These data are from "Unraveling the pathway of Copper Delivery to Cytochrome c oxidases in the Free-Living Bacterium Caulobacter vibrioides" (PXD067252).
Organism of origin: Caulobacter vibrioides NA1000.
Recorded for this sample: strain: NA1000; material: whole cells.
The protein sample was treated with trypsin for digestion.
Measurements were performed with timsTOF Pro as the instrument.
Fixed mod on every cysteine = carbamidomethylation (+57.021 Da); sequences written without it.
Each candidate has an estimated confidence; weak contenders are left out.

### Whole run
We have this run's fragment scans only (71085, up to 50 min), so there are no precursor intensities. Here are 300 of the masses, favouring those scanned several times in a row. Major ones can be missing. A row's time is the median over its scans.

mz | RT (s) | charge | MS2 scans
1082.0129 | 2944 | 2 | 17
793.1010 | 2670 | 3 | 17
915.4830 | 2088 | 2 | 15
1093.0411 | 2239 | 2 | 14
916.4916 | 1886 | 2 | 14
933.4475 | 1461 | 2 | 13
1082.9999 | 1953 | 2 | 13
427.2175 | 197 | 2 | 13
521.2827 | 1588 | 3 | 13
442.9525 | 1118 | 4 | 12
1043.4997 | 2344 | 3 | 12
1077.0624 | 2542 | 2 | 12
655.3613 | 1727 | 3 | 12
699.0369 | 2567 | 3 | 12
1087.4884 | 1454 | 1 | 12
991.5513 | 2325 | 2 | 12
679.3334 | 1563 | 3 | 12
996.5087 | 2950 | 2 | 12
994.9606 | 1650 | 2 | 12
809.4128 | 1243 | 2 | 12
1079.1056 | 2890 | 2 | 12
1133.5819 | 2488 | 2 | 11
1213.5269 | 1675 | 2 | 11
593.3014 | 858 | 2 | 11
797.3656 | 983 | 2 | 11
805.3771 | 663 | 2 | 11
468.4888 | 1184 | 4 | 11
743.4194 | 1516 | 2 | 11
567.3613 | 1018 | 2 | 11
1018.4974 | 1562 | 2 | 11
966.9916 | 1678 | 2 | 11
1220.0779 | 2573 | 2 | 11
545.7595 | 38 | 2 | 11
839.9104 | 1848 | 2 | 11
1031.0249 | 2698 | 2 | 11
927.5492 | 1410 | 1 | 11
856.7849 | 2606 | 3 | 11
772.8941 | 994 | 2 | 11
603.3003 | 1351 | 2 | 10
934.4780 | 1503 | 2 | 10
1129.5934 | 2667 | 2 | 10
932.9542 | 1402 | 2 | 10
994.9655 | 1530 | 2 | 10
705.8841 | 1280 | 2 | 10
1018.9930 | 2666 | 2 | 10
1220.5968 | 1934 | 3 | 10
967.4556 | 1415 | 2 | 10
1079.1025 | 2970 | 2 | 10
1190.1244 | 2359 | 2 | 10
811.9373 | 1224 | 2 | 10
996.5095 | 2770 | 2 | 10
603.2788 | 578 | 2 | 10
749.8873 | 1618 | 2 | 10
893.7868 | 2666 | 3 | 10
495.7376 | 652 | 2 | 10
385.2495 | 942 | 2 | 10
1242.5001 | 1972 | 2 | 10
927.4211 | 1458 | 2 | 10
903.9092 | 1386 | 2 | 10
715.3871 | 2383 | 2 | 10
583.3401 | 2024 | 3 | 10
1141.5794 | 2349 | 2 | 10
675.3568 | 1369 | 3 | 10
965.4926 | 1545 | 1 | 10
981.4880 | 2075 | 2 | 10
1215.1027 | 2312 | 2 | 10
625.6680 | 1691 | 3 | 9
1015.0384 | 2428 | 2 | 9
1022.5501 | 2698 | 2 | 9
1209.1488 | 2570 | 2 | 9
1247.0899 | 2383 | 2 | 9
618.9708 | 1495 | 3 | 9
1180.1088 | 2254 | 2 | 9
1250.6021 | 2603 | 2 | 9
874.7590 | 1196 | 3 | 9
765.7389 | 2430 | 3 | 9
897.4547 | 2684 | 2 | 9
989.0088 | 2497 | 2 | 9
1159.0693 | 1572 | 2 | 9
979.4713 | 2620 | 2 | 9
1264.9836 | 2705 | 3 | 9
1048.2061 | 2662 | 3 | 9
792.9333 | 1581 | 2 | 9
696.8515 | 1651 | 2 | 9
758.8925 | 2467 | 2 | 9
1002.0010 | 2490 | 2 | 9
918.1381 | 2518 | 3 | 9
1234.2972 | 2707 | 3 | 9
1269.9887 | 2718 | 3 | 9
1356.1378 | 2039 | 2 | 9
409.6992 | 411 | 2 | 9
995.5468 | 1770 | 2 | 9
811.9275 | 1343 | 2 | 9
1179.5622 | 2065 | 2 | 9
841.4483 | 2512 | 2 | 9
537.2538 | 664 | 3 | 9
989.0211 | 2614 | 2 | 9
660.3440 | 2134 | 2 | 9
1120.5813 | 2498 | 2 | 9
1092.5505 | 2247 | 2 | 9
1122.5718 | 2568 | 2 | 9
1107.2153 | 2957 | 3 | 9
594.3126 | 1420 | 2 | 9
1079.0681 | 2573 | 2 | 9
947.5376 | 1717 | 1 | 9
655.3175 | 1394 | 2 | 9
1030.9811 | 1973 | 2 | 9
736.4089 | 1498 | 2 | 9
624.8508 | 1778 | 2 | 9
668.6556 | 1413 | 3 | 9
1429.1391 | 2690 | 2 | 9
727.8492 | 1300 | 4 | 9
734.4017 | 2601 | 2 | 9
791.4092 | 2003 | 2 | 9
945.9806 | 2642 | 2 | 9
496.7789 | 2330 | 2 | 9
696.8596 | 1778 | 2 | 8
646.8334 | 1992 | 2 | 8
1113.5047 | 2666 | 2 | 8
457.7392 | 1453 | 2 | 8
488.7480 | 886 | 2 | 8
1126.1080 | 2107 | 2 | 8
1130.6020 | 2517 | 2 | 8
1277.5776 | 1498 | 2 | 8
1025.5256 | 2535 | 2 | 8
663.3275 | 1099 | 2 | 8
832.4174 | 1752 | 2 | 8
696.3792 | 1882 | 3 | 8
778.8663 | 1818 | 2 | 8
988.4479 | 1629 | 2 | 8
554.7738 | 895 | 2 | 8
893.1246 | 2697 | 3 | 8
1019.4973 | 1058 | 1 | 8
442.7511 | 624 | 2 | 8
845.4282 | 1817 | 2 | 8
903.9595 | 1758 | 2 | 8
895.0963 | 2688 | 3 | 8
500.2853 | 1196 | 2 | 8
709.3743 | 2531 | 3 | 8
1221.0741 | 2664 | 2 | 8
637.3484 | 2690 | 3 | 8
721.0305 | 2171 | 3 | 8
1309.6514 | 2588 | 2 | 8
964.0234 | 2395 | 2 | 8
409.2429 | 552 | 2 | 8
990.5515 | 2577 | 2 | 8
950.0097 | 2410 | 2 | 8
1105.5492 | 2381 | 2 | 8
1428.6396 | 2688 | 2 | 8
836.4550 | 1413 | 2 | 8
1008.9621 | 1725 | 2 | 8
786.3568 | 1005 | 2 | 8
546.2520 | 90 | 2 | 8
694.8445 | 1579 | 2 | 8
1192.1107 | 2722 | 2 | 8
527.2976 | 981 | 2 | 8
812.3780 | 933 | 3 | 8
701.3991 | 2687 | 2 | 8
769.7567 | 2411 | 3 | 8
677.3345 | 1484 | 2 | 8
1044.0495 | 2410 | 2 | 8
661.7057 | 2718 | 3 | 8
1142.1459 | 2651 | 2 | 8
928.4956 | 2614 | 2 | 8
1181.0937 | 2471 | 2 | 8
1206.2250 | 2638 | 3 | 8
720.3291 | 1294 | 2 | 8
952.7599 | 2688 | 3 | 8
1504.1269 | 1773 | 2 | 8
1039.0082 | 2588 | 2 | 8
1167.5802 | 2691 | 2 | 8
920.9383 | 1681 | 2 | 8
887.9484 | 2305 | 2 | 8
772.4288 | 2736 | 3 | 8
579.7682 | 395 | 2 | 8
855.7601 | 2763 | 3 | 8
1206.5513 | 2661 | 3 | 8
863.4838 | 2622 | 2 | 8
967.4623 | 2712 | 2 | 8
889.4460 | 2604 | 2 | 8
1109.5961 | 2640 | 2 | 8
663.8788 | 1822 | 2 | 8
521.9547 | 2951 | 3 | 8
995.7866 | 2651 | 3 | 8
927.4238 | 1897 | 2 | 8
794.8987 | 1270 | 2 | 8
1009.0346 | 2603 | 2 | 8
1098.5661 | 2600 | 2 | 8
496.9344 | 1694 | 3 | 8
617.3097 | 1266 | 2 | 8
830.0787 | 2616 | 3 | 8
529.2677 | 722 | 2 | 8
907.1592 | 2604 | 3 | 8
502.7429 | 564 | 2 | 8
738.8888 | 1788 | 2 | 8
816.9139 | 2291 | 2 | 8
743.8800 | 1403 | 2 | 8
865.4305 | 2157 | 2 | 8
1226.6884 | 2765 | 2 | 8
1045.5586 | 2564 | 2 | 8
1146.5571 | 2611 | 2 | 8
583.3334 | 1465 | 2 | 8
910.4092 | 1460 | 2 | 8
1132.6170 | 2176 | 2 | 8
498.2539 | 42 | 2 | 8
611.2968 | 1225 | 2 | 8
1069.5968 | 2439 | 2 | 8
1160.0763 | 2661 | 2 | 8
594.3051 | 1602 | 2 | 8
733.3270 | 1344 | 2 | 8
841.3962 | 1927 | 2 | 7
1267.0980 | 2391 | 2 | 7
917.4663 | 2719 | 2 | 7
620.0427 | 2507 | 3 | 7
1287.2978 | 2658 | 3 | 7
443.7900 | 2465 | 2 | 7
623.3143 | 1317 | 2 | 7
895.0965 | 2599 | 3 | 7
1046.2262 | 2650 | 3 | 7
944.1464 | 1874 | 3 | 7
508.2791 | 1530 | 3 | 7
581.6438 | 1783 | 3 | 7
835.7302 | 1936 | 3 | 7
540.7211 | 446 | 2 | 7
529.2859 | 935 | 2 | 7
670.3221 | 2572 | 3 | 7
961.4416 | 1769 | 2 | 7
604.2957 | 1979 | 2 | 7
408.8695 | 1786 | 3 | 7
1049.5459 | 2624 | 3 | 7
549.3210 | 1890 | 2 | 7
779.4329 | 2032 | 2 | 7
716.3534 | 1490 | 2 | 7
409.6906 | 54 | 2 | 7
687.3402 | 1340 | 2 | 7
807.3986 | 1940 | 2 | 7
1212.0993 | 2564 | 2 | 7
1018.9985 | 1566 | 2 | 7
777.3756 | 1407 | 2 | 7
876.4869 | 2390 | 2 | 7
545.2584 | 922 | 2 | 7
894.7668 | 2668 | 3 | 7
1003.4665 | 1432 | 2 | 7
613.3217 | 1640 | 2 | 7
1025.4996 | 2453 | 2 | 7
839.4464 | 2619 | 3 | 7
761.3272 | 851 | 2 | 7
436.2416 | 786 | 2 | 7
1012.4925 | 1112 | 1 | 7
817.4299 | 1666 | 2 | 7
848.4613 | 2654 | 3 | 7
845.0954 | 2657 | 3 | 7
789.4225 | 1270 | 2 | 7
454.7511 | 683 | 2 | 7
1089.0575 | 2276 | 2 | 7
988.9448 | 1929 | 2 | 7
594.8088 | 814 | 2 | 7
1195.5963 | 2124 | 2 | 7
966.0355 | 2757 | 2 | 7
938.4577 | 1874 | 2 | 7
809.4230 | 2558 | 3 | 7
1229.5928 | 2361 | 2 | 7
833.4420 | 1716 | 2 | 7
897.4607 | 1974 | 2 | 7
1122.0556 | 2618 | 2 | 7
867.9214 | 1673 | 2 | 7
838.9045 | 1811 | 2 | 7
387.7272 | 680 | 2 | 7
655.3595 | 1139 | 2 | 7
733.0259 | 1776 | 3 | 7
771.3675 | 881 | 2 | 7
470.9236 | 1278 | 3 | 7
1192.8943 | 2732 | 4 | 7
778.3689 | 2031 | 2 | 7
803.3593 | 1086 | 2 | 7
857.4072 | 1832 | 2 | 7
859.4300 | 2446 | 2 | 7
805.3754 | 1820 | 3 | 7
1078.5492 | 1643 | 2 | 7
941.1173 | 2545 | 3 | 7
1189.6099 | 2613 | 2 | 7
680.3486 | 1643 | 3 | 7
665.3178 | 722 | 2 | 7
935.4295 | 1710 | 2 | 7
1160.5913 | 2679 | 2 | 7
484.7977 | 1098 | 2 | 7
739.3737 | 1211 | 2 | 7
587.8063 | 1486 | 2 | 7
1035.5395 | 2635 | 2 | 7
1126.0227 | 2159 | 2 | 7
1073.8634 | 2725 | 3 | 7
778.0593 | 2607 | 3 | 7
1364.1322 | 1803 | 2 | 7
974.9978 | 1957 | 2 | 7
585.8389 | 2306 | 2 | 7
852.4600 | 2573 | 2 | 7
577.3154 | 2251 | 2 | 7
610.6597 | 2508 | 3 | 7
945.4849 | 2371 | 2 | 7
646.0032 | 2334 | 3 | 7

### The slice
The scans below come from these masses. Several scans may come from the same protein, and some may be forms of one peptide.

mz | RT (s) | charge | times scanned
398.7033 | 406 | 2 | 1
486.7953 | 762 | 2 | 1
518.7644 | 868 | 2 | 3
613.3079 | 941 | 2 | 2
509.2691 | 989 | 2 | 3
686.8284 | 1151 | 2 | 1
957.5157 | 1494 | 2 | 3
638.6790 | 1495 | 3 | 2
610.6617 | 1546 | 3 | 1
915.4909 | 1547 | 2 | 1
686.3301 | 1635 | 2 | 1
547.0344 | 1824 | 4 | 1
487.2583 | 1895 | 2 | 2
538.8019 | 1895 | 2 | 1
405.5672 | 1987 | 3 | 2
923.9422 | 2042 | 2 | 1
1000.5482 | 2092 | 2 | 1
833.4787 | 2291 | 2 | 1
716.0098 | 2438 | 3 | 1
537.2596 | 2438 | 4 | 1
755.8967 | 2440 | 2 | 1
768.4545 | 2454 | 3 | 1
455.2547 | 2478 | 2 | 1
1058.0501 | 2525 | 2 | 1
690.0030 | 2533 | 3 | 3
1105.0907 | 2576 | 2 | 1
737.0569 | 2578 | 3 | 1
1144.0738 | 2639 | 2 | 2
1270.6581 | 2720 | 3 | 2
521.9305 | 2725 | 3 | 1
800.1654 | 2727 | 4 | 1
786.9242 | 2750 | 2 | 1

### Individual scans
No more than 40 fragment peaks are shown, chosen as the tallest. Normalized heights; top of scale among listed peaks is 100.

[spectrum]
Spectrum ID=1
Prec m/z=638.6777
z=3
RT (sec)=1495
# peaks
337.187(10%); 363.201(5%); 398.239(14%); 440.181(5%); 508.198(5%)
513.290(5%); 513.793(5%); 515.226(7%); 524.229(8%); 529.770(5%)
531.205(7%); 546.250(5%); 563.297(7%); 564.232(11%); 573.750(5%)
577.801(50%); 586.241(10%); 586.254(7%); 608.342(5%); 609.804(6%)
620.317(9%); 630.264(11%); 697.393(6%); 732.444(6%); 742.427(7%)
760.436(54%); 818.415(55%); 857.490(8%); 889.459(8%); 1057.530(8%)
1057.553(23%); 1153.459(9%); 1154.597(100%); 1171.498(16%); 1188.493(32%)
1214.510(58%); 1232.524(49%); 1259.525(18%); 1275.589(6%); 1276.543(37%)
Top hit: KPATPPPAPPAAPTGYQPR (90%)
Fragment matches: 337.187 [int(APPA)] | 363.201 [int(PPPA)] | 398.239 [b4] | 513.290 [b11^2] | 513.793 [b11^2 M+1] | 563.297 [y4] | 577.801 [y11^2] | 620.317 [y5] | 732.444 [a8] | 742.427 [b8-H2O] | 760.436 [b8] | 818.415 [y7] | 857.490 [b9] | 889.459 [y8] | 1057.553 [y10] | 1154.597 [y11]

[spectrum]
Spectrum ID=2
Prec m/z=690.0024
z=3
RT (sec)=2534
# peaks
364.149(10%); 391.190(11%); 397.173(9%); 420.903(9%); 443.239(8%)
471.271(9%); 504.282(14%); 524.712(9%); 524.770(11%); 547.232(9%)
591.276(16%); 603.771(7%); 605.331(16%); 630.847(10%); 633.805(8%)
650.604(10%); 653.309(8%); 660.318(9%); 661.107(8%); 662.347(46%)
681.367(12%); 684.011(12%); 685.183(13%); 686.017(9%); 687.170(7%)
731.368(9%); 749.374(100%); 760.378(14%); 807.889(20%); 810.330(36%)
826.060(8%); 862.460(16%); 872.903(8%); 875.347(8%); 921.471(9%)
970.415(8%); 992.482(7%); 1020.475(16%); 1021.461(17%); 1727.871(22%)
Top hit: DEGHEELPIWISGTITDR (90%)
Fragment matches: 391.190 [y3] | 504.282 [y4] | 524.770 [y9^2] | 603.771 [b10^2] | 605.331 [y5] | 660.318 [b11^2] | 662.347 [y6] | 684.011 [p-H2O^3] | 731.368 [y7-H2O] | 749.374 [y7] | 810.330 [b7] | 862.460 [y8] | 1020.475 [b9]

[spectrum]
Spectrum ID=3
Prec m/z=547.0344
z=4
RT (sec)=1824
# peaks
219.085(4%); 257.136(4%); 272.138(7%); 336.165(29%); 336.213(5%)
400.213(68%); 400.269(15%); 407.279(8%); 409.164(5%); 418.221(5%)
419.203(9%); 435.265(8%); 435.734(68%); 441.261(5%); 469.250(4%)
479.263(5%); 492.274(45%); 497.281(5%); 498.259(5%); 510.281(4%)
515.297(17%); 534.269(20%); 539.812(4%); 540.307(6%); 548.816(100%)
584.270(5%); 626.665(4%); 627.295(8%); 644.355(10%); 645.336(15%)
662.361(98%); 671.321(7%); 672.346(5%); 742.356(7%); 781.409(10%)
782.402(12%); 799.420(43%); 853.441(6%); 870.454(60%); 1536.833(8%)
Top hit: AGLLAEDVTPRDVADALAEMK (60%)
Fragment matches: 644.355 [y6-H2O] | 645.336 [y6-NH3] | 662.361 [y6] | 870.454 [b9]

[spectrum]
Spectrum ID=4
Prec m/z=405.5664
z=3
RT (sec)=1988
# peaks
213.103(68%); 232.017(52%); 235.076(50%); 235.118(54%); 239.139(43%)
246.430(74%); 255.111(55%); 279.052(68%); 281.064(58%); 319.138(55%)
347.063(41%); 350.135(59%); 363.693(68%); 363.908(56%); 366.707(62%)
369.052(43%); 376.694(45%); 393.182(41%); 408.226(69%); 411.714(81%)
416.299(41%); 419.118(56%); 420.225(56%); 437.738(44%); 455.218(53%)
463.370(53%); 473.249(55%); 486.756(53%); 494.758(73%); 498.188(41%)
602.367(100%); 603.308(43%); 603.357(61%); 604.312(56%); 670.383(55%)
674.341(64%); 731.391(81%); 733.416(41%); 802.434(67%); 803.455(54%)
Top hit: LIWAEADRLK (85%)
Fragment matches: 416.299 [y3] | 494.758 [y8^2] | 602.367 [y5] | 731.391 [y6] | 802.434 [y7]

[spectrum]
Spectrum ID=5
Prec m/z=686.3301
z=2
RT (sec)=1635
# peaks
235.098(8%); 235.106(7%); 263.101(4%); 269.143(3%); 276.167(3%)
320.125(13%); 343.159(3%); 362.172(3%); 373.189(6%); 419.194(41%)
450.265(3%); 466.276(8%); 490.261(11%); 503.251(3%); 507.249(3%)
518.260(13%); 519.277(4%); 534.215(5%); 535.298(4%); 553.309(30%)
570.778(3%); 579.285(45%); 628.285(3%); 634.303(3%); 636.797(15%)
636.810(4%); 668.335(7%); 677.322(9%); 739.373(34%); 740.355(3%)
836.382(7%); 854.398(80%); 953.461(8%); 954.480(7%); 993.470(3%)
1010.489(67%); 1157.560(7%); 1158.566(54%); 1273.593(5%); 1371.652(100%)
Top hit: VDFGVDADSYKR (99%)
Fragment matches: 235.106 [int(DF-CO)] | 263.101 [int(DF)] | 320.125 [int(DFG)] | 343.159 [int(GVDA)] | 362.172 [b3] | 419.194 [b4] | 466.276 [y3] | 518.260 [b5] | 535.298 [y4-H2O] | 553.309 [y4] | 579.285 [y10^2] | 628.285 [y11-NH3^2] | 636.797 [y11^2] | 668.335 [y5] | 677.322 [p-H2O^2] | 739.373 [y6] | 836.382 [y7-H2O] | 854.398 [y7] | 953.461 [y8] | 993.470 [y9-NH3] | 1010.489 [y9] | 1157.560 [y10] | 1371.652 [p]

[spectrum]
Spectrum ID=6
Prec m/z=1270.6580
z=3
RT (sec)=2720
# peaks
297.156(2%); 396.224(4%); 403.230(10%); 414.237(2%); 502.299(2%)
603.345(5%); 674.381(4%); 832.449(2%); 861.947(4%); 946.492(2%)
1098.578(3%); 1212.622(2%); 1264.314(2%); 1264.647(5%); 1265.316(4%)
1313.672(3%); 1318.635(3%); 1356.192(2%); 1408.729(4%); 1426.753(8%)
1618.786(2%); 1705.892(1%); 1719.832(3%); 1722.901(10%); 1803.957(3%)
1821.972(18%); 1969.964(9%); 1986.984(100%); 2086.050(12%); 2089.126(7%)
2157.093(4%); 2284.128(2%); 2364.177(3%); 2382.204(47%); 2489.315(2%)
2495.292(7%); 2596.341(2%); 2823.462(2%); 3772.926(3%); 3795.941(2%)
Top hit: unknown
A peptide near this m/z would explain some peaks: ASGVVNTENLLNTLPQAVPGITSNVNNGSNGTATVDLR/3 at m/z 1269.99, with 403.230 [y3] | 414.237 [b5] | 502.299 [y4] | 603.345 [y5] | 674.381 [y6] | 832.449 [y8] | 946.492 [y9] | 1098.578 [b11] | 1212.622 [b12] | 1313.672 [b13] | 1318.635 [y13] | 1426.753 [b14] | 1618.786 [y16] | 1719.832 [y17] | 1722.901 [b17] | 1821.972 [b18] | 1986.984 [y20] | 2086.050 [y21] | 2089.126 [b21] | 2157.093 [y22] | 2382.204 [y24] | 2495.292 [y25] | 2596.341 [y26] | 2823.462 [y28]

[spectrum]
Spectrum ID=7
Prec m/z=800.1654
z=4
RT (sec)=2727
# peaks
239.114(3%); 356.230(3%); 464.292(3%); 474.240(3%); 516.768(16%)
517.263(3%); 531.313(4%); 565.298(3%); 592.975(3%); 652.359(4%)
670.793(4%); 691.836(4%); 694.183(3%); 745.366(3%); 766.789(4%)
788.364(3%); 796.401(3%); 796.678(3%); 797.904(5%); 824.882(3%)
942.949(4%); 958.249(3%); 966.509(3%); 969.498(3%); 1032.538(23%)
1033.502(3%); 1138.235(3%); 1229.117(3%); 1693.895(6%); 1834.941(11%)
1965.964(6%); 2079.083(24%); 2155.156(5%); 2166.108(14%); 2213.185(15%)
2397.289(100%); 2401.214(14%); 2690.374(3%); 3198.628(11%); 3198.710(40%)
Top hit: THAAYWRPDNAVLVVTGNLSPEAGFALAEK (90%)
Fragment matches: 239.114 [b2] | 516.768 [y10^2] | 531.313 [y5] | 565.298 [b15^3] | 691.836 [b12^2] | 797.904 [b14^2] | 1032.538 [y10] | 1693.895 [b15] | 1834.941 [b17-NH3] | 1965.964 [b18] | 2079.083 [b19] | 2166.108 [b20]

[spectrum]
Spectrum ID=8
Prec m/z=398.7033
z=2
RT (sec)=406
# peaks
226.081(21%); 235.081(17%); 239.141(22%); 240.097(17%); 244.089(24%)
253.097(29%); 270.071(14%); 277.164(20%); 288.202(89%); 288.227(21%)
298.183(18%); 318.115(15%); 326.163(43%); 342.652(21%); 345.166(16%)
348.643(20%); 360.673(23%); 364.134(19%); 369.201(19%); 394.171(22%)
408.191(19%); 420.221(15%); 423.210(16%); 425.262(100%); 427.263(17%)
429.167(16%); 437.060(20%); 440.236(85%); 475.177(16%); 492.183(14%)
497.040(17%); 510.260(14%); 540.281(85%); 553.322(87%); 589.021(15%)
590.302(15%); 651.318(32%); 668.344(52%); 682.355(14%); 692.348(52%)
Top hit: NELAHGR (90%)
Fragment matches: 226.081 [b2-H2O] | 244.089 [b2] | 277.164 [y5^2] | 369.201 [y3] | 423.210 [y4-NH3] | 440.236 [y4] | 553.322 [y5] | 682.355 [y6]

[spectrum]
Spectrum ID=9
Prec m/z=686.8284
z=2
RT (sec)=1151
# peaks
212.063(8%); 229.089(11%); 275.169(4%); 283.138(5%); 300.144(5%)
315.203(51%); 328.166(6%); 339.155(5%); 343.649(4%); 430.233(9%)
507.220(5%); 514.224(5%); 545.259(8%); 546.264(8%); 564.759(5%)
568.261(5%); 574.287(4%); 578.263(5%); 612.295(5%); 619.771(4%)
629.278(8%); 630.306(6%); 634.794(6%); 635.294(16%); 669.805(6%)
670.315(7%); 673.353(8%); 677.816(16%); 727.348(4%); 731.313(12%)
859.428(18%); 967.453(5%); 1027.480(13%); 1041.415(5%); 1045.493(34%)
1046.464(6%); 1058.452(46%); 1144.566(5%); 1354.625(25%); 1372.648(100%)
Top hit: NNVGEWKDDPAK (99%)
Fragment matches: 212.063 [b2-NH3] | 229.089 [b2] | 315.203 [y3] | 328.166 [b3] | 430.233 [y4] | 514.224 [b5] | 545.259 [y5] | 578.263 [b10^2] | 673.353 [y6] | 677.816 [p-H2O^2] | 859.428 [y7] | 1027.480 [y9-H2O] | 1041.415 [b9-NH3] | 1045.493 [y9] | 1058.452 [b9] | 1144.566 [y10] | 1372.648 [p]

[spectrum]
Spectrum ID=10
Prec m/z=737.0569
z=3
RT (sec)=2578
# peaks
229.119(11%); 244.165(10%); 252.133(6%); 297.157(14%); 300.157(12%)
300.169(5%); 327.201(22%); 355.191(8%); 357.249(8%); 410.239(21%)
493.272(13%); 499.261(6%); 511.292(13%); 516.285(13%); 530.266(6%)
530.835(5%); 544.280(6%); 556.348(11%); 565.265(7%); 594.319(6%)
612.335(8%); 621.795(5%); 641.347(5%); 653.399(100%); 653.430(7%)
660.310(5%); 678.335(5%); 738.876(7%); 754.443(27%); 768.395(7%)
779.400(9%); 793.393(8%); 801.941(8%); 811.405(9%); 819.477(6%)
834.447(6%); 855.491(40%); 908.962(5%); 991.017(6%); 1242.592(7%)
Top hit: LDAMIDKYFGSLTTPAGAIPK (90%)
Fragment matches: 229.119 [b2] | 244.165 [y2] | 297.157 [int(PAGA)] | 300.157 [b3] | 327.201 [y7^2] | 357.249 [y3] | 410.239 [int(PAGAI)] | 516.285 [a5] | 544.280 [b5] | 556.348 [y6] | 653.399 [y7] | 754.443 [y8] | 855.491 [y9] | 991.017 [y19^2]

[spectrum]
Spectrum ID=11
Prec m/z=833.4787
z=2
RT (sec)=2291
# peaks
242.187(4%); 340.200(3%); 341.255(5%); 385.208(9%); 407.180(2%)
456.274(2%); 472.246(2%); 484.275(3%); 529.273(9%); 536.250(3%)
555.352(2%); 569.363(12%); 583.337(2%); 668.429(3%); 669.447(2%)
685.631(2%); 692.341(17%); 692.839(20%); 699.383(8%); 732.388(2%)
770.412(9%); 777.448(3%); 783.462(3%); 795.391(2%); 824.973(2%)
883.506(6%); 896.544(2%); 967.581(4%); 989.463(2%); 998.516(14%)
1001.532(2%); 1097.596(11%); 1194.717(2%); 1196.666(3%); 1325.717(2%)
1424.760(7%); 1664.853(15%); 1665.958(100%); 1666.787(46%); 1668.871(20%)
Top hit: IKVEVVDIAGLGPAER (99%)
Fragment matches: 242.187 [b2] | 341.255 [b3] | 472.246 [y4] | 529.273 [y5] | 569.363 [b5] | 668.429 [b6] | 699.383 [y7] | 770.412 [y8] | 783.462 [b7] | 824.973 [p-NH3^2] | 883.506 [y9] | 896.544 [b8] | 967.581 [b9] | 998.516 [y10] | 1097.596 [y11] | 1194.717 [b12] | 1196.666 [y12] | 1325.717 [y13] | 1424.760 [y14] | 1665.958 [p]

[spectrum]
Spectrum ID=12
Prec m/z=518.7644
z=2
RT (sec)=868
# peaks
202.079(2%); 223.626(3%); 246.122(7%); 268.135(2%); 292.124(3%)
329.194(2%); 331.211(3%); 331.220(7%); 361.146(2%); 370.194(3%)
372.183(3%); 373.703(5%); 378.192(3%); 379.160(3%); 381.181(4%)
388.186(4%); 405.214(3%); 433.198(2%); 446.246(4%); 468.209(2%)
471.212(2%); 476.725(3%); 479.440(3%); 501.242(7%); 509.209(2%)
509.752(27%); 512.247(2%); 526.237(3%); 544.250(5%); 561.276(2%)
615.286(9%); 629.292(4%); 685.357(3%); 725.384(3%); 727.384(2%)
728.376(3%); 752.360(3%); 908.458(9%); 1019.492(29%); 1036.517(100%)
Top hit: QYLADDRR (99%)
Fragment matches: 292.124 [b2] | 331.220 [y2] | 388.186 [b3-NH3] | 405.214 [b3] | 446.246 [y3] | 509.752 [p-H2O^2] | 544.250 [y4-NH3] | 561.276 [y4] | 615.286 [y5-NH3] | 727.384 [y6-H2O] | 728.376 [y6-NH3] | 908.458 [y7] | 1036.517 [p]

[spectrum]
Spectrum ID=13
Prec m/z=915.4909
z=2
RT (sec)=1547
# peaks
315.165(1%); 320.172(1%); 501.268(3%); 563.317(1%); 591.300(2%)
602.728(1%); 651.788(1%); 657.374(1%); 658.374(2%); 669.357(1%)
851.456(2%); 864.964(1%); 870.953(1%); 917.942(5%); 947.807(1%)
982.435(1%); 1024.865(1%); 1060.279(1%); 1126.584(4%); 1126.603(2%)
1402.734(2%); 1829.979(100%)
Top hit: TVINYLPEKDRPAGEK (90%)
Fragment matches: 315.165 [y3-H2O] | 501.268 [y5] | 657.374 [y6] | 864.964 [y15^2] | 1126.584 [y10] | 1402.734 [y12] | 1829.979 [p]

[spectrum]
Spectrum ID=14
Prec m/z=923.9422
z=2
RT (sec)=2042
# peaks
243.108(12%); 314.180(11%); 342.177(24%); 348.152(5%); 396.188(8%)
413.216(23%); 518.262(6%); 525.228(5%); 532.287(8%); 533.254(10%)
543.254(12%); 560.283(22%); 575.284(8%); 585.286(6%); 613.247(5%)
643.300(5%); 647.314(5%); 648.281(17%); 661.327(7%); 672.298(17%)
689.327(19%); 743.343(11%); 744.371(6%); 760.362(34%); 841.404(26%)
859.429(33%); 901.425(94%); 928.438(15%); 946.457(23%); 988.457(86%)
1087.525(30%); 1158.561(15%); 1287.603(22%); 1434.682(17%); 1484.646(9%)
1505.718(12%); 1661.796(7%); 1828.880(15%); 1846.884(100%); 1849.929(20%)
Top hit: NAGVAFEAVSPGVDEDAAK (99%)
Fragment matches: 243.108 [b3] | 314.180 [a4] | 342.177 [b4] | 348.152 [int(AFE)] | 396.188 [b5-NH3] | 413.216 [b5] | 532.287 [a6] | 533.254 [y5] | 543.254 [b6-NH3] | 560.283 [b6] | 613.247 [int(PGVDED)] | 648.281 [y6] | 661.327 [a7] | 672.298 [b7-NH3] | 689.327 [b7] | 760.362 [b8] | 859.429 [b9] | 901.425 [y9] | 946.457 [b10] | 988.457 [y10] | 1087.525 [y11] | 1158.561 [y12] | 1287.603 [y13] | 1434.682 [y14] | 1505.718 [y15] | 1661.796 [y17] | 1846.884 [p]

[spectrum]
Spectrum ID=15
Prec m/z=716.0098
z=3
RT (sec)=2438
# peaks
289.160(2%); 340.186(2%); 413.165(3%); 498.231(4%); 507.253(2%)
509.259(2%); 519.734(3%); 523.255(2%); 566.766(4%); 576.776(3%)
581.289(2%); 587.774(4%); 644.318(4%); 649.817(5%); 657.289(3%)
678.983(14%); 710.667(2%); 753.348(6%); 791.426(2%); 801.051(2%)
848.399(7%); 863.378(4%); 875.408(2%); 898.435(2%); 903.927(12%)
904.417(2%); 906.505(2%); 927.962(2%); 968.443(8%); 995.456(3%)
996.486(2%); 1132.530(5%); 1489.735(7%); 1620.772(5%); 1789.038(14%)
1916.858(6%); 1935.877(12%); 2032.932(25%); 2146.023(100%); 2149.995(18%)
Top hit: LPEGEMPLFHFGFHTSGSR (99%)
Fragment matches: 340.186 [b3] | 413.165 [int(PEGE)] | 498.231 [y9^2] | 507.253 [y5] | 566.766 [y10^2] | 644.318 [y6] | 649.817 [b11^2] | 657.289 [b6] | 848.399 [y8] | 875.408 [y15^2] | 903.927 [y16^2] | 968.443 [y17^2] | 995.456 [y9] | 996.486 [b9-H2O] | 1132.530 [y10] | 1489.735 [y13] | 1620.772 [y14] | 1935.877 [y17] | 2032.932 [y18] | 2146.023 [p]

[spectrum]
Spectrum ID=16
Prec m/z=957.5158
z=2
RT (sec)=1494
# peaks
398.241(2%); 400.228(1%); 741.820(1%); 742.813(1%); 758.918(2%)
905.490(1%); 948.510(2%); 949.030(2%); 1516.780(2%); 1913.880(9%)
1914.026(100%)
Top hit: KPATPPPAPPAAPTGYQPR (60%)
Fragment matches: 398.241 [b4] | 400.228 [y3] | 948.510 [p-H2O^2] | 1516.780 [y15] | 1914.026 [p]

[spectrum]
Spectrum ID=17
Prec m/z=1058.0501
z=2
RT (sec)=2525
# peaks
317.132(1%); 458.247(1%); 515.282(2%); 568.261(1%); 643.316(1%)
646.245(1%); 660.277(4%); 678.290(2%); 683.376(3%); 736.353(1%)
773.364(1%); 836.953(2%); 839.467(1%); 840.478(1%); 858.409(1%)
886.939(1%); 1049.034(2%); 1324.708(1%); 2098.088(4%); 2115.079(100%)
Top hit: GAWESFIIASVDRPAPGVDK (90%)
Fragment matches: 515.282 [y5] | 660.277 [b6-H2O] | 678.290 [b6] | 683.376 [y7] | 773.364 [b7-H2O] | 839.467 [y8] | 840.478 [y8 M+1] | 1049.034 [p-H2O^2] | 1324.708 [y13] | 2115.079 [p]

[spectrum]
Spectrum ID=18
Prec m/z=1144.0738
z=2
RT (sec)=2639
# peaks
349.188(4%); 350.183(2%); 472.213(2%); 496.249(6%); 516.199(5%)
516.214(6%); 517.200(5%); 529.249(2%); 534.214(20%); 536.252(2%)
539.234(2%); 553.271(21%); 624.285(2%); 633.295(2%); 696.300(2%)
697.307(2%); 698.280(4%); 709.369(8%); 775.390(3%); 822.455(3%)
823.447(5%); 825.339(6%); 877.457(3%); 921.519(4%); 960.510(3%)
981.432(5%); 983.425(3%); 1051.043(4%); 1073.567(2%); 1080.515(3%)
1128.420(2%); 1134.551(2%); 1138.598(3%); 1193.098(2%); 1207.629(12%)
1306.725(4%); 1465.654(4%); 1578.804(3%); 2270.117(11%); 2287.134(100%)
Top hit: ADPSYYQGVVANTVLGVGFSSR (99%)
Fragment matches: 349.188 [y3] | 496.249 [y4] | 516.214 [b5-H2O] | 534.214 [b5] | 536.252 [y5-NH3] | 553.271 [y5] | 696.300 [int(PSYYQG)] | 709.369 [y7] | 822.455 [y8] | 825.339 [b7] | 877.457 [y17^2] | 921.519 [y9] | 981.432 [b9] | 1051.043 [y20^2] | 1080.515 [b10] | 1207.629 [y12] | 1306.725 [y13] | 1578.804 [b15] | 2287.134 [p]

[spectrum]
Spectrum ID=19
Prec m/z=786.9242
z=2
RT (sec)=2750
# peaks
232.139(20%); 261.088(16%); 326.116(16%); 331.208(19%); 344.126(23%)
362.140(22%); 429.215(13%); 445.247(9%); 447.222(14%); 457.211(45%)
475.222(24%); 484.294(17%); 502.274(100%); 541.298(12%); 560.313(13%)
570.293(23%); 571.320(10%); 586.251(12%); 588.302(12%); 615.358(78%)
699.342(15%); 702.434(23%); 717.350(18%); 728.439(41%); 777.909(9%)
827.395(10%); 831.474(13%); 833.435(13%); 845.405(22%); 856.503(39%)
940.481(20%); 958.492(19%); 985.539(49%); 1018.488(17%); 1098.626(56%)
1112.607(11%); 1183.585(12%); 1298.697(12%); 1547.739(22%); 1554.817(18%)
Top hit: EMTILEQLLGNVGR (99%)
Fragment matches: 232.139 [y2] | 261.088 [b2] | 331.208 [y3] | 344.126 [b3-H2O] | 362.140 [b3] | 445.247 [y4] | 457.211 [b4-H2O] | 475.222 [b4] | 502.274 [y5] | 541.298 [y10-NH3^2] | 560.313 [a5] | 570.293 [b5-H2O] | 588.302 [b5] | 615.358 [y6] | 699.342 [b6-H2O] | 717.350 [b6] | 728.439 [y7] | 777.909 [p-H2O^2] | 827.395 [b7-H2O] | 845.405 [b7] | 856.503 [y8] | 940.481 [b8-H2O] | 958.492 [b8] | 985.539 [y9] | 1098.626 [y10]

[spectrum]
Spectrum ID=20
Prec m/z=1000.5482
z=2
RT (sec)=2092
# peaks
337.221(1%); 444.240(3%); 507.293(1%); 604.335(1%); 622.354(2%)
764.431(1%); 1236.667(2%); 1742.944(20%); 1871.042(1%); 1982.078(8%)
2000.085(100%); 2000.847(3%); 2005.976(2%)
Top hit: EKPPAVAAPVPAVMPTPAEK (90%)
Fragment matches: 444.240 [y4] | 507.293 [int(PPAVAA)] | 604.335 [b6-H2O] | 622.354 [b6] | 764.431 [b8] | 1236.667 [y12] | 1742.944 [y18] | 1871.042 [y19] | 2000.085 [p]

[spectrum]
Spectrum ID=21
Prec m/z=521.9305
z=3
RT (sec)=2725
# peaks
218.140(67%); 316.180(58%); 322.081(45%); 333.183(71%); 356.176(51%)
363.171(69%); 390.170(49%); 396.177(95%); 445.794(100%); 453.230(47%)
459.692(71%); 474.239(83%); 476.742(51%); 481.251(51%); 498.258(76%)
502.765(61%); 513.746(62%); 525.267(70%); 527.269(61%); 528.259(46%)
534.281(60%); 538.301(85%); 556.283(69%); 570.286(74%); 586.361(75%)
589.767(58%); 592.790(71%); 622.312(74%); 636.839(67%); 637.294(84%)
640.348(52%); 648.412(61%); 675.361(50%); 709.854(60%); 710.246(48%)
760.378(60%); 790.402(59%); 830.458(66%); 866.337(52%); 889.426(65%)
Top hit: SGFAHLFEHLMFK (99%)
Fragment matches: 363.171 [b4] | 513.746 [b9^2] | 538.301 [y4] | 570.286 [b10^2] | 592.790 [y9-NH3^2] | 636.839 [y10^2] | 675.361 [y5] | 760.378 [b7] | 889.426 [b8]

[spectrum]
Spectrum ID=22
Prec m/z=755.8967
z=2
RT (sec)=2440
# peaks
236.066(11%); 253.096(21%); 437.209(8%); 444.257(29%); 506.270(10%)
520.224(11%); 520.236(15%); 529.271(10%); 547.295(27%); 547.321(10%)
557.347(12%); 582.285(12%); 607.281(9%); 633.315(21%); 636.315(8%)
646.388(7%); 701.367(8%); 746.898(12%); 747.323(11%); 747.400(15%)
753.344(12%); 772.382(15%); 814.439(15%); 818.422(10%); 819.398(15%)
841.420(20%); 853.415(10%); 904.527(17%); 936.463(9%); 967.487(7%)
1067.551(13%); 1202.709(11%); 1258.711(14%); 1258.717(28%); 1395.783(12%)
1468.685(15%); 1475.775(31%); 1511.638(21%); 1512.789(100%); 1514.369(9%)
Top hit: DHGPLSFSLLPATR (90%)
Fragment matches: 253.096 [b2] | 444.257 [y4] | 557.347 [y5] | 607.281 [b6] | 746.898 [p-H2O^2] | 747.400 [p-NH3^2] | 904.527 [y8] | 936.463 [b9-H2O] | 1067.551 [b10] | 1258.717 [y12] | 1395.783 [y13]

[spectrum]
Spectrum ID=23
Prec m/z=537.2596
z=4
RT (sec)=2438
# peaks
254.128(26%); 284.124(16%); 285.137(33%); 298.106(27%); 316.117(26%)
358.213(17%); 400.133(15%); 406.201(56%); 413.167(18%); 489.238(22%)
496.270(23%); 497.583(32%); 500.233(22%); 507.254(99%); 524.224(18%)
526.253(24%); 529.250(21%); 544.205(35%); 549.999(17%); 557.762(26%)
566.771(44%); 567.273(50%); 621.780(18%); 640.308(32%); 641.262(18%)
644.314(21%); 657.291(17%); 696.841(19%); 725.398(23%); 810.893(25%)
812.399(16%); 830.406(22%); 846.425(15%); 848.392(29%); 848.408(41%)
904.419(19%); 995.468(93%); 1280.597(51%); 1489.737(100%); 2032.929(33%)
The same neutral mass as scan 15, at another charge and at about the same time. Recurring here: scan 15's b6, y5, y6, y8, y9, y10^2, y13 and y18.
Top hit: LPEGEMPLFHFGFHTSGSR (99%)
Fragment matches: 254.128 [y5^2] | 284.124 [int(PEG)] | 285.137 [int(FH)] | 298.106 [int(EGE-H2O)] | 316.117 [int(EGE)] | 358.213 [int(PLF)] | 406.201 [y4] | 413.167 [int(PEGE)] | 489.238 [y5-H2O] | 507.254 [y5] | 526.253 [b5] | 544.205 [int(PEGEM)] | 557.762 [y10-H2O^2] | 566.771 [y10^2] | 567.273 [b10-H2O^2] | 640.308 [y11^2] | 641.262 [int(PEGEMP)] | 644.314 [y6] | 657.291 [b6] | 696.841 [y12^2] | 810.893 [y14^2] | 830.406 [y8-H2O] | 848.408 [y8] | 995.468 [y9] | 1280.597 [b11-H2O] | 1489.737 [y13] | 2032.929 [y18]

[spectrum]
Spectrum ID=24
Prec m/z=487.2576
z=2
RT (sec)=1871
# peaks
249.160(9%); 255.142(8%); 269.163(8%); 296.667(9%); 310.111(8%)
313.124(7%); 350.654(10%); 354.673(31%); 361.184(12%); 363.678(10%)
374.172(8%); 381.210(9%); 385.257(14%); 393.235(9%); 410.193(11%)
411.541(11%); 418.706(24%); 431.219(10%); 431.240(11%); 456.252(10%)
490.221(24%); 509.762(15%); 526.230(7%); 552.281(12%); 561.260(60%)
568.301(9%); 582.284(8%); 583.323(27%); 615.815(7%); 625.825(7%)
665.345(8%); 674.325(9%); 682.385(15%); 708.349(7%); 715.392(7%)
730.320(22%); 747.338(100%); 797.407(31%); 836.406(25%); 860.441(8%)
Compared with scan 4, this peptide measures about 241.18 Da lighter. Shifted by that mass, divided by the ion's charge: that scan's y5 to 361.184 (y3 here), y6 to 490.221 (y4 here), y7 to 561.260 (y5 here), y8^2 to 374.172 (y6^2 here).
Top hit: LIWAEADR (99%)
Fragment matches: 361.184 [y3] | 374.172 [y6^2] | 385.257 [a3] | 490.221 [y4] | 561.260 [y5] | 730.320 [y6-NH3] | 747.338 [y6] | 860.441 [y7]

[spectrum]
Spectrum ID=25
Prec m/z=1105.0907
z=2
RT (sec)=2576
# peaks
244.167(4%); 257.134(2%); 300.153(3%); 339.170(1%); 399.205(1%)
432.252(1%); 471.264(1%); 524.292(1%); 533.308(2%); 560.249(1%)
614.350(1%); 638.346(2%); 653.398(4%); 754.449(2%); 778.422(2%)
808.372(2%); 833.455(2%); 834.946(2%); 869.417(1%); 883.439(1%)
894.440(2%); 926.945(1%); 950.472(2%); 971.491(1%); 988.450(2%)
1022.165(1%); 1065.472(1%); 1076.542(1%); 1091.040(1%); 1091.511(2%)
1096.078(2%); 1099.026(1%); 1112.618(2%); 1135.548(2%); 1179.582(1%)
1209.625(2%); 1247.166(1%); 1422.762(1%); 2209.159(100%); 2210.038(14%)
The same neutral mass as scan 10, at another charge and at about the same time. Shared peaks include scan 10's b3, y2, y7 and y8.
Top hit: LDAMIDKYFGSLTTPAGAIPK (90%)
Fragment matches: 244.167 [y2] | 300.153 [b3] | 653.398 [y7] | 754.449 [y8] | 833.455 [y16^2] | 926.945 [b18^2] | 950.472 [b8] | 1096.078 [p-H2O^2] | 1112.618 [y12] | 1422.762 [y14] | 2209.159 [p]

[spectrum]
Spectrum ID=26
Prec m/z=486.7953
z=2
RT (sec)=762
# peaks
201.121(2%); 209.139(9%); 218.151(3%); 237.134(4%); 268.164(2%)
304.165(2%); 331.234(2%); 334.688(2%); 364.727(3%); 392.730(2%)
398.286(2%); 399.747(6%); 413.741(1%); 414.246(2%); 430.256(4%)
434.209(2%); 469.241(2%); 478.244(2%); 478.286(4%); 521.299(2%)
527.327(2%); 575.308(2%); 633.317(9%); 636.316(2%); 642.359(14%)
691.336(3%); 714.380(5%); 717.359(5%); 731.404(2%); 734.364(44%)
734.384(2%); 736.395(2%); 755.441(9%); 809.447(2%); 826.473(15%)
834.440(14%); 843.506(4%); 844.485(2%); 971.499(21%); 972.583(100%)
Top hit: IKREDLAK (99%)
Fragment matches: 201.121 [y2-NH3] | 218.151 [y2] | 331.234 [y3] | 398.286 [b3] | 413.741 [b7^2] | 414.246 [int(KRE)] | 430.256 [y7^2] | 478.286 [p-NH3^2] | 527.327 [b4] | 575.308 [y5] | 642.359 [b5] | 714.380 [y6-NH3] | 731.404 [y6] | 755.441 [b6] | 809.447 [b7-NH3] | 826.473 [b7] | 972.583 [p]

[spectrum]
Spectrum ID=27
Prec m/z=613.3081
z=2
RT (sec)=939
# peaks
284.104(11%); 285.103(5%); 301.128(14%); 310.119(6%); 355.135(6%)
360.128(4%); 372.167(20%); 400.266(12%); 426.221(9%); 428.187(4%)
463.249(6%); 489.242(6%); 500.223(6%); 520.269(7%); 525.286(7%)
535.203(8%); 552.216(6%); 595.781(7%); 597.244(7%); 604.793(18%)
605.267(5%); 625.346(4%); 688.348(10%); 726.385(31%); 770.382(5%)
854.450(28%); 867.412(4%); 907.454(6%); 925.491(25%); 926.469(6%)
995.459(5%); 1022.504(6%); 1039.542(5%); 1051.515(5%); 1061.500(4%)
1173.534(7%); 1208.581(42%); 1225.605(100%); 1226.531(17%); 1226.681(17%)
Top hit: WNAQNPDRPK (99%)
Fragment matches: 284.104 [b2-NH3] | 301.128 [b2] | 355.135 [b3-NH3] | 372.167 [b3] | 400.266 [y3] | 428.187 [int(NAQN)] | 463.249 [y8^2] | 500.223 [b4] | 520.269 [y9^2] | 597.244 [b5-NH3] | 604.793 [p-NH3^2] | 726.385 [y6] | 854.450 [y7] | 925.491 [y8] | 1022.504 [y9-NH3] | 1039.542 [y9] | 1061.500 [b9-H2O] | 1225.605 [p]

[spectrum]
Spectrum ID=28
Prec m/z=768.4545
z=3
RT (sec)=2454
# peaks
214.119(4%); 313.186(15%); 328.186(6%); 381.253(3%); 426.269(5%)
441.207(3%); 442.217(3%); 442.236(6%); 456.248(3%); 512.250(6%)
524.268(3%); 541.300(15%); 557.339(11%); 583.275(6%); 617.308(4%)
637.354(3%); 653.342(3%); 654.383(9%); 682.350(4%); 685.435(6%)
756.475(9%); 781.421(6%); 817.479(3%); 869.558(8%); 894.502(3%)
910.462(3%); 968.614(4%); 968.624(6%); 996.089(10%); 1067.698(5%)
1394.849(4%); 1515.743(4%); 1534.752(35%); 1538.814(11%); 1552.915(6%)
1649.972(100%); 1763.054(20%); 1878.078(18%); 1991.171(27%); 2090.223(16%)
Top hit: NVVIDLPGTGQAAVVLAKPAITR (99%)
Fragment matches: 214.119 [b2] | 313.186 [b3] | 328.186 [int(VID)] | 426.269 [b4] | 441.207 [int(PGTGQ)] | 512.250 [int(PGTGQA)] | 524.268 [b5-NH3] | 541.300 [b5] | 557.339 [y5] | 637.354 [b6-NH3] | 654.383 [b6] | 685.435 [y6] | 756.475 [y7] | 869.558 [y8] | 968.624 [y9] | 996.089 [y20^2] | 1067.698 [y10] | 1394.849 [y14] | 1552.915 [y16] | 1649.972 [y17] | 1763.054 [y18] | 1878.078 [y19] | 1991.171 [y20] | 2090.223 [y21]

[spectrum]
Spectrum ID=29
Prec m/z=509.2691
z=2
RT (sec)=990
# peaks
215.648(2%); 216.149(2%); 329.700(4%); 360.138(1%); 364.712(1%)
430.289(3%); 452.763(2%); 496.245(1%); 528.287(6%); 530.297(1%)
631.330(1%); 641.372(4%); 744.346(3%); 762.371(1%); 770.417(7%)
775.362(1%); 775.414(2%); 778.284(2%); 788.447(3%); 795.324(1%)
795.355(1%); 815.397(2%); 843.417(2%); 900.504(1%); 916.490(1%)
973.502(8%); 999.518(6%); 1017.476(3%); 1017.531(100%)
Top hit: TEELDRVR (99%)
Fragment matches: 329.700 [y5^2] | 360.138 [b3] | 430.289 [y3] | 528.287 [y4-NH3] | 641.372 [y5-NH3] | 744.346 [b6] | 770.417 [y6-NH3] | 843.417 [b7] | 916.490 [y7] | 1017.531 [p]

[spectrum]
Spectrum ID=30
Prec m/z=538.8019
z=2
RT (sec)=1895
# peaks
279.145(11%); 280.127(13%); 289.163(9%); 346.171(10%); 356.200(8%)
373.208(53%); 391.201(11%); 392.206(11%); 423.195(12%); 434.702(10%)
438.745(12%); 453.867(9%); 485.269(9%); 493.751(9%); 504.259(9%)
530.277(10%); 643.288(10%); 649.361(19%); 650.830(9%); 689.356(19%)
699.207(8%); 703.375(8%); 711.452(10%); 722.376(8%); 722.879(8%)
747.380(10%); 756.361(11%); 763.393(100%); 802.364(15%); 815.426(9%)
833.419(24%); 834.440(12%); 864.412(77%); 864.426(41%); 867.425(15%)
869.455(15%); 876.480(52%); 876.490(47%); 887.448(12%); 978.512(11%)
Top hit: TVINYLPEK (75%)
Fragment matches: 373.208 [y3] | 438.745 [y7^2] | 649.361 [y5] | 763.393 [y6] | 876.480 [y7]

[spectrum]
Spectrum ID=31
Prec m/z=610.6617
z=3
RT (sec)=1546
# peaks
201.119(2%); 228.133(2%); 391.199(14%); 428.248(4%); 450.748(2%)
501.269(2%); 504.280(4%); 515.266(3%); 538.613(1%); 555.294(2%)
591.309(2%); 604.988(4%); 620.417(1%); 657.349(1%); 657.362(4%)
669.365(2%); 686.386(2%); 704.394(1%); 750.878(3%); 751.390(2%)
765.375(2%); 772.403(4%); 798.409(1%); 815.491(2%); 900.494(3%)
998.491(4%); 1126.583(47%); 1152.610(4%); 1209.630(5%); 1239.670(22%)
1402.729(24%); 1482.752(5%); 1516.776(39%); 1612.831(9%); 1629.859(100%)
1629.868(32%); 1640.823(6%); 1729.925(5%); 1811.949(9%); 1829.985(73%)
The same neutral mass as scan 13, in a different charge state and at about the same time. Shared peaks include scan 13's y5, y6, y10 and y12.
Top hit: TVINYLPEKDRPAGEK (99%)
Fragment matches: 228.133 [int(IN)] | 391.199 [int(INY)] | 428.248 [b4] | 450.748 [y8^2] | 501.269 [y5] | 504.280 [int(INYL)] | 515.266 [y9^2] | 591.309 [b5] | 604.988 [p-NH3^3] | 657.362 [y6] | 686.386 [b6-H2O] | 704.394 [b6] | 772.403 [y7] | 900.494 [y8] | 1126.583 [y10] | 1239.670 [y11] | 1402.729 [y12] | 1516.776 [y13] | 1612.831 [y14-NH3] | 1629.859 [y14]

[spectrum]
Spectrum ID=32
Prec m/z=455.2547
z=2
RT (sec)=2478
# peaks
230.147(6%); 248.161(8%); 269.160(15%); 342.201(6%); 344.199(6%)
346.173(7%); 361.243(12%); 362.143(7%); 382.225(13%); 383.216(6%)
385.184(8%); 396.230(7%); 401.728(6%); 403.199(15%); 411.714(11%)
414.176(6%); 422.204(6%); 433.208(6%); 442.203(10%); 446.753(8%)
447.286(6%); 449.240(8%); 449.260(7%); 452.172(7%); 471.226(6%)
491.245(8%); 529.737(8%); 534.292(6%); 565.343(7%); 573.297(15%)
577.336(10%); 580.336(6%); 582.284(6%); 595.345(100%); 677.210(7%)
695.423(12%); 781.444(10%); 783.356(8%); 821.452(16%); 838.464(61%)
Top hit: not identified

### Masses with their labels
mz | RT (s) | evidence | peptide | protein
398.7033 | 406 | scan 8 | NELAHGR | RiboL-PSP-HEPN domain-containing protein (A0A0H3C941)
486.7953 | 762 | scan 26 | IKREDLAK | Peptidase, M16 family (A0A0H3CC94)
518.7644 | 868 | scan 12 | QYLADDRR | Peptidase, M16 family (A0A0H3CC94)
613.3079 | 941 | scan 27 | WNAQNPDRPK | Methionine synthase (A0A0H3CBH9)
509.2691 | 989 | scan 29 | TEELDRVR | Peptidase, M16 family (A0A0H3CC94)
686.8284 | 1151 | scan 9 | NNVGEWKDDPAK | Family 67 glycosyl hydrolase protein (A0A0H3C783)
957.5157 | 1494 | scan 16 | KPATPPPAPPAAPTGYQPR (uncertain) | Peptidase, M16 family (A0A0H3CC94), if the peptide is right
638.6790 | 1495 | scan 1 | KPATPPPAPPAAPTGYQPR | Peptidase, M16 family (A0A0H3CC94)
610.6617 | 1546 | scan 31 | TVINYLPEKDRPAGEK | Peptidase, M16 family (A0A0H3CC94)
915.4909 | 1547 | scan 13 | TVINYLPEKDRPAGEK | Peptidase, M16 family (A0A0H3CC94)
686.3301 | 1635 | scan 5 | VDFGVDADSYKR | Acetyltransferase domain protein (A0A0H3C680)
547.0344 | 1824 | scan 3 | AGLLAEDVTPRDVADALAEMK (uncertain) | a variant or close relative of CC_0002, if the peptide is right
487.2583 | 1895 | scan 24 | LIWAEADR | Peptidase, M16 family (A0A0H3CC94)
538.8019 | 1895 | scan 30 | TVINYLPEK (uncertain) | Peptidase, M16 family (A0A0H3CC94), if the peptide is right
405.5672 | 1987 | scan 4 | LIWAEADRLK | Peptidase, M16 family (A0A0H3CC94)
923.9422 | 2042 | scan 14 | NAGVAFEAVSPGVDEDAAK | CC_0002
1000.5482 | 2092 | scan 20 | EKPPAVAAPVPAVMPTPAEK | Peptidase, M16 family (A0A0H3CC94)
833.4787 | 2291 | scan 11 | IKVEVVDIAGLGPAER | Acetyltransferase domain protein (A0A0H3C680)
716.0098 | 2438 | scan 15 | LPEGEMPLFHFGFHTSGSR | RiboL-PSP-HEPN domain-containing protein (A0A0H3C941)
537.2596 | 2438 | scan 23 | LPEGEMPLFHFGFHTSGSR | RiboL-PSP-HEPN domain-containing protein (A0A0H3C941)
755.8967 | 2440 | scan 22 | DHGPLSFSLLPATR | Acetyltransferase domain protein (A0A0H3C680)
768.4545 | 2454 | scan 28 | NVVIDLPGTGQAAVVLAKPAITR | Peptidase, M16 family (A0A0H3CC94)
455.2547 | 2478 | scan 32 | no label | -
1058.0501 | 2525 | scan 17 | GAWESFIIASVDRPAPGVDK | Family 67 glycosyl hydrolase protein (A0A0H3C783)
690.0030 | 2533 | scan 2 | DEGHEELPIWISGTITDR | Methionine synthase (A0A0H3CBH9)
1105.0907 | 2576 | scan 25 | LDAMIDKYFGSLTTPAGAIPK | Peptidase, M16 family (A0A0H3CC94)
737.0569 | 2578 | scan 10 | LDAMIDKYFGSLTTPAGAIPK | Peptidase, M16 family (A0A0H3CC94)
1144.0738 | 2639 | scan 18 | ADPSYYQGVVANTVLGVGFSSR | Peptidase, M16 family (A0A0H3CC94)
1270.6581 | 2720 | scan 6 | no label | -
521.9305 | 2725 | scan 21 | SGFAHLFEHLMFK | Peptidase, M16 family (A0A0H3CC94)
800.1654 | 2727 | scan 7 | THAAYWRPDNAVLVVTGNLSPEAGFALAEK | Peptidase, M16 family (A0A0H3CC94)
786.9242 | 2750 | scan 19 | EMTILEQLLGNVGR | bamE

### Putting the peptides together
- Scans 1, 4, 7, 10, 12, 13, 18, 20, 21, 24, 25, 26, 28, 29 and 31: 13 peptides of Peptidase, M16 family (CCNA_03699, A0A0H3CC94). These scans cover residues 85-97, 141-150, 242-262, 442-465, 493-512, 620-627, 673-710 and 717-780 of its 948 residues. Scans 16 and 30 may belong here too.
- Scans 2 and 27: 2 peptides of Methionine synthase (CCNA_02222, A0A0H3CBH9). These scans cover residues 125-134 and 208-225 of its 358 residues.
- Scans 5, 11 and 22: 3 peptides of Acetyltransferase domain protein (CCNA_01302, A0A0H3C680). These scans cover residues 6-21, 167-180 and 285-296 of its 382 residues.
- Scans 8, 15 and 23: 2 peptides of RiboL-PSP-HEPN domain-containing protein (CCNA_01785, A0A0H3C941). These scans cover residues 115-121 and 179-197 of its 203 residues.
- Scans 9 and 17: 2 peptides of Family 67 glycosyl hydrolase protein (CCNA_00578, A0A0H3C783). These scans cover residues 130-149 and 293-304 of its 845 residues.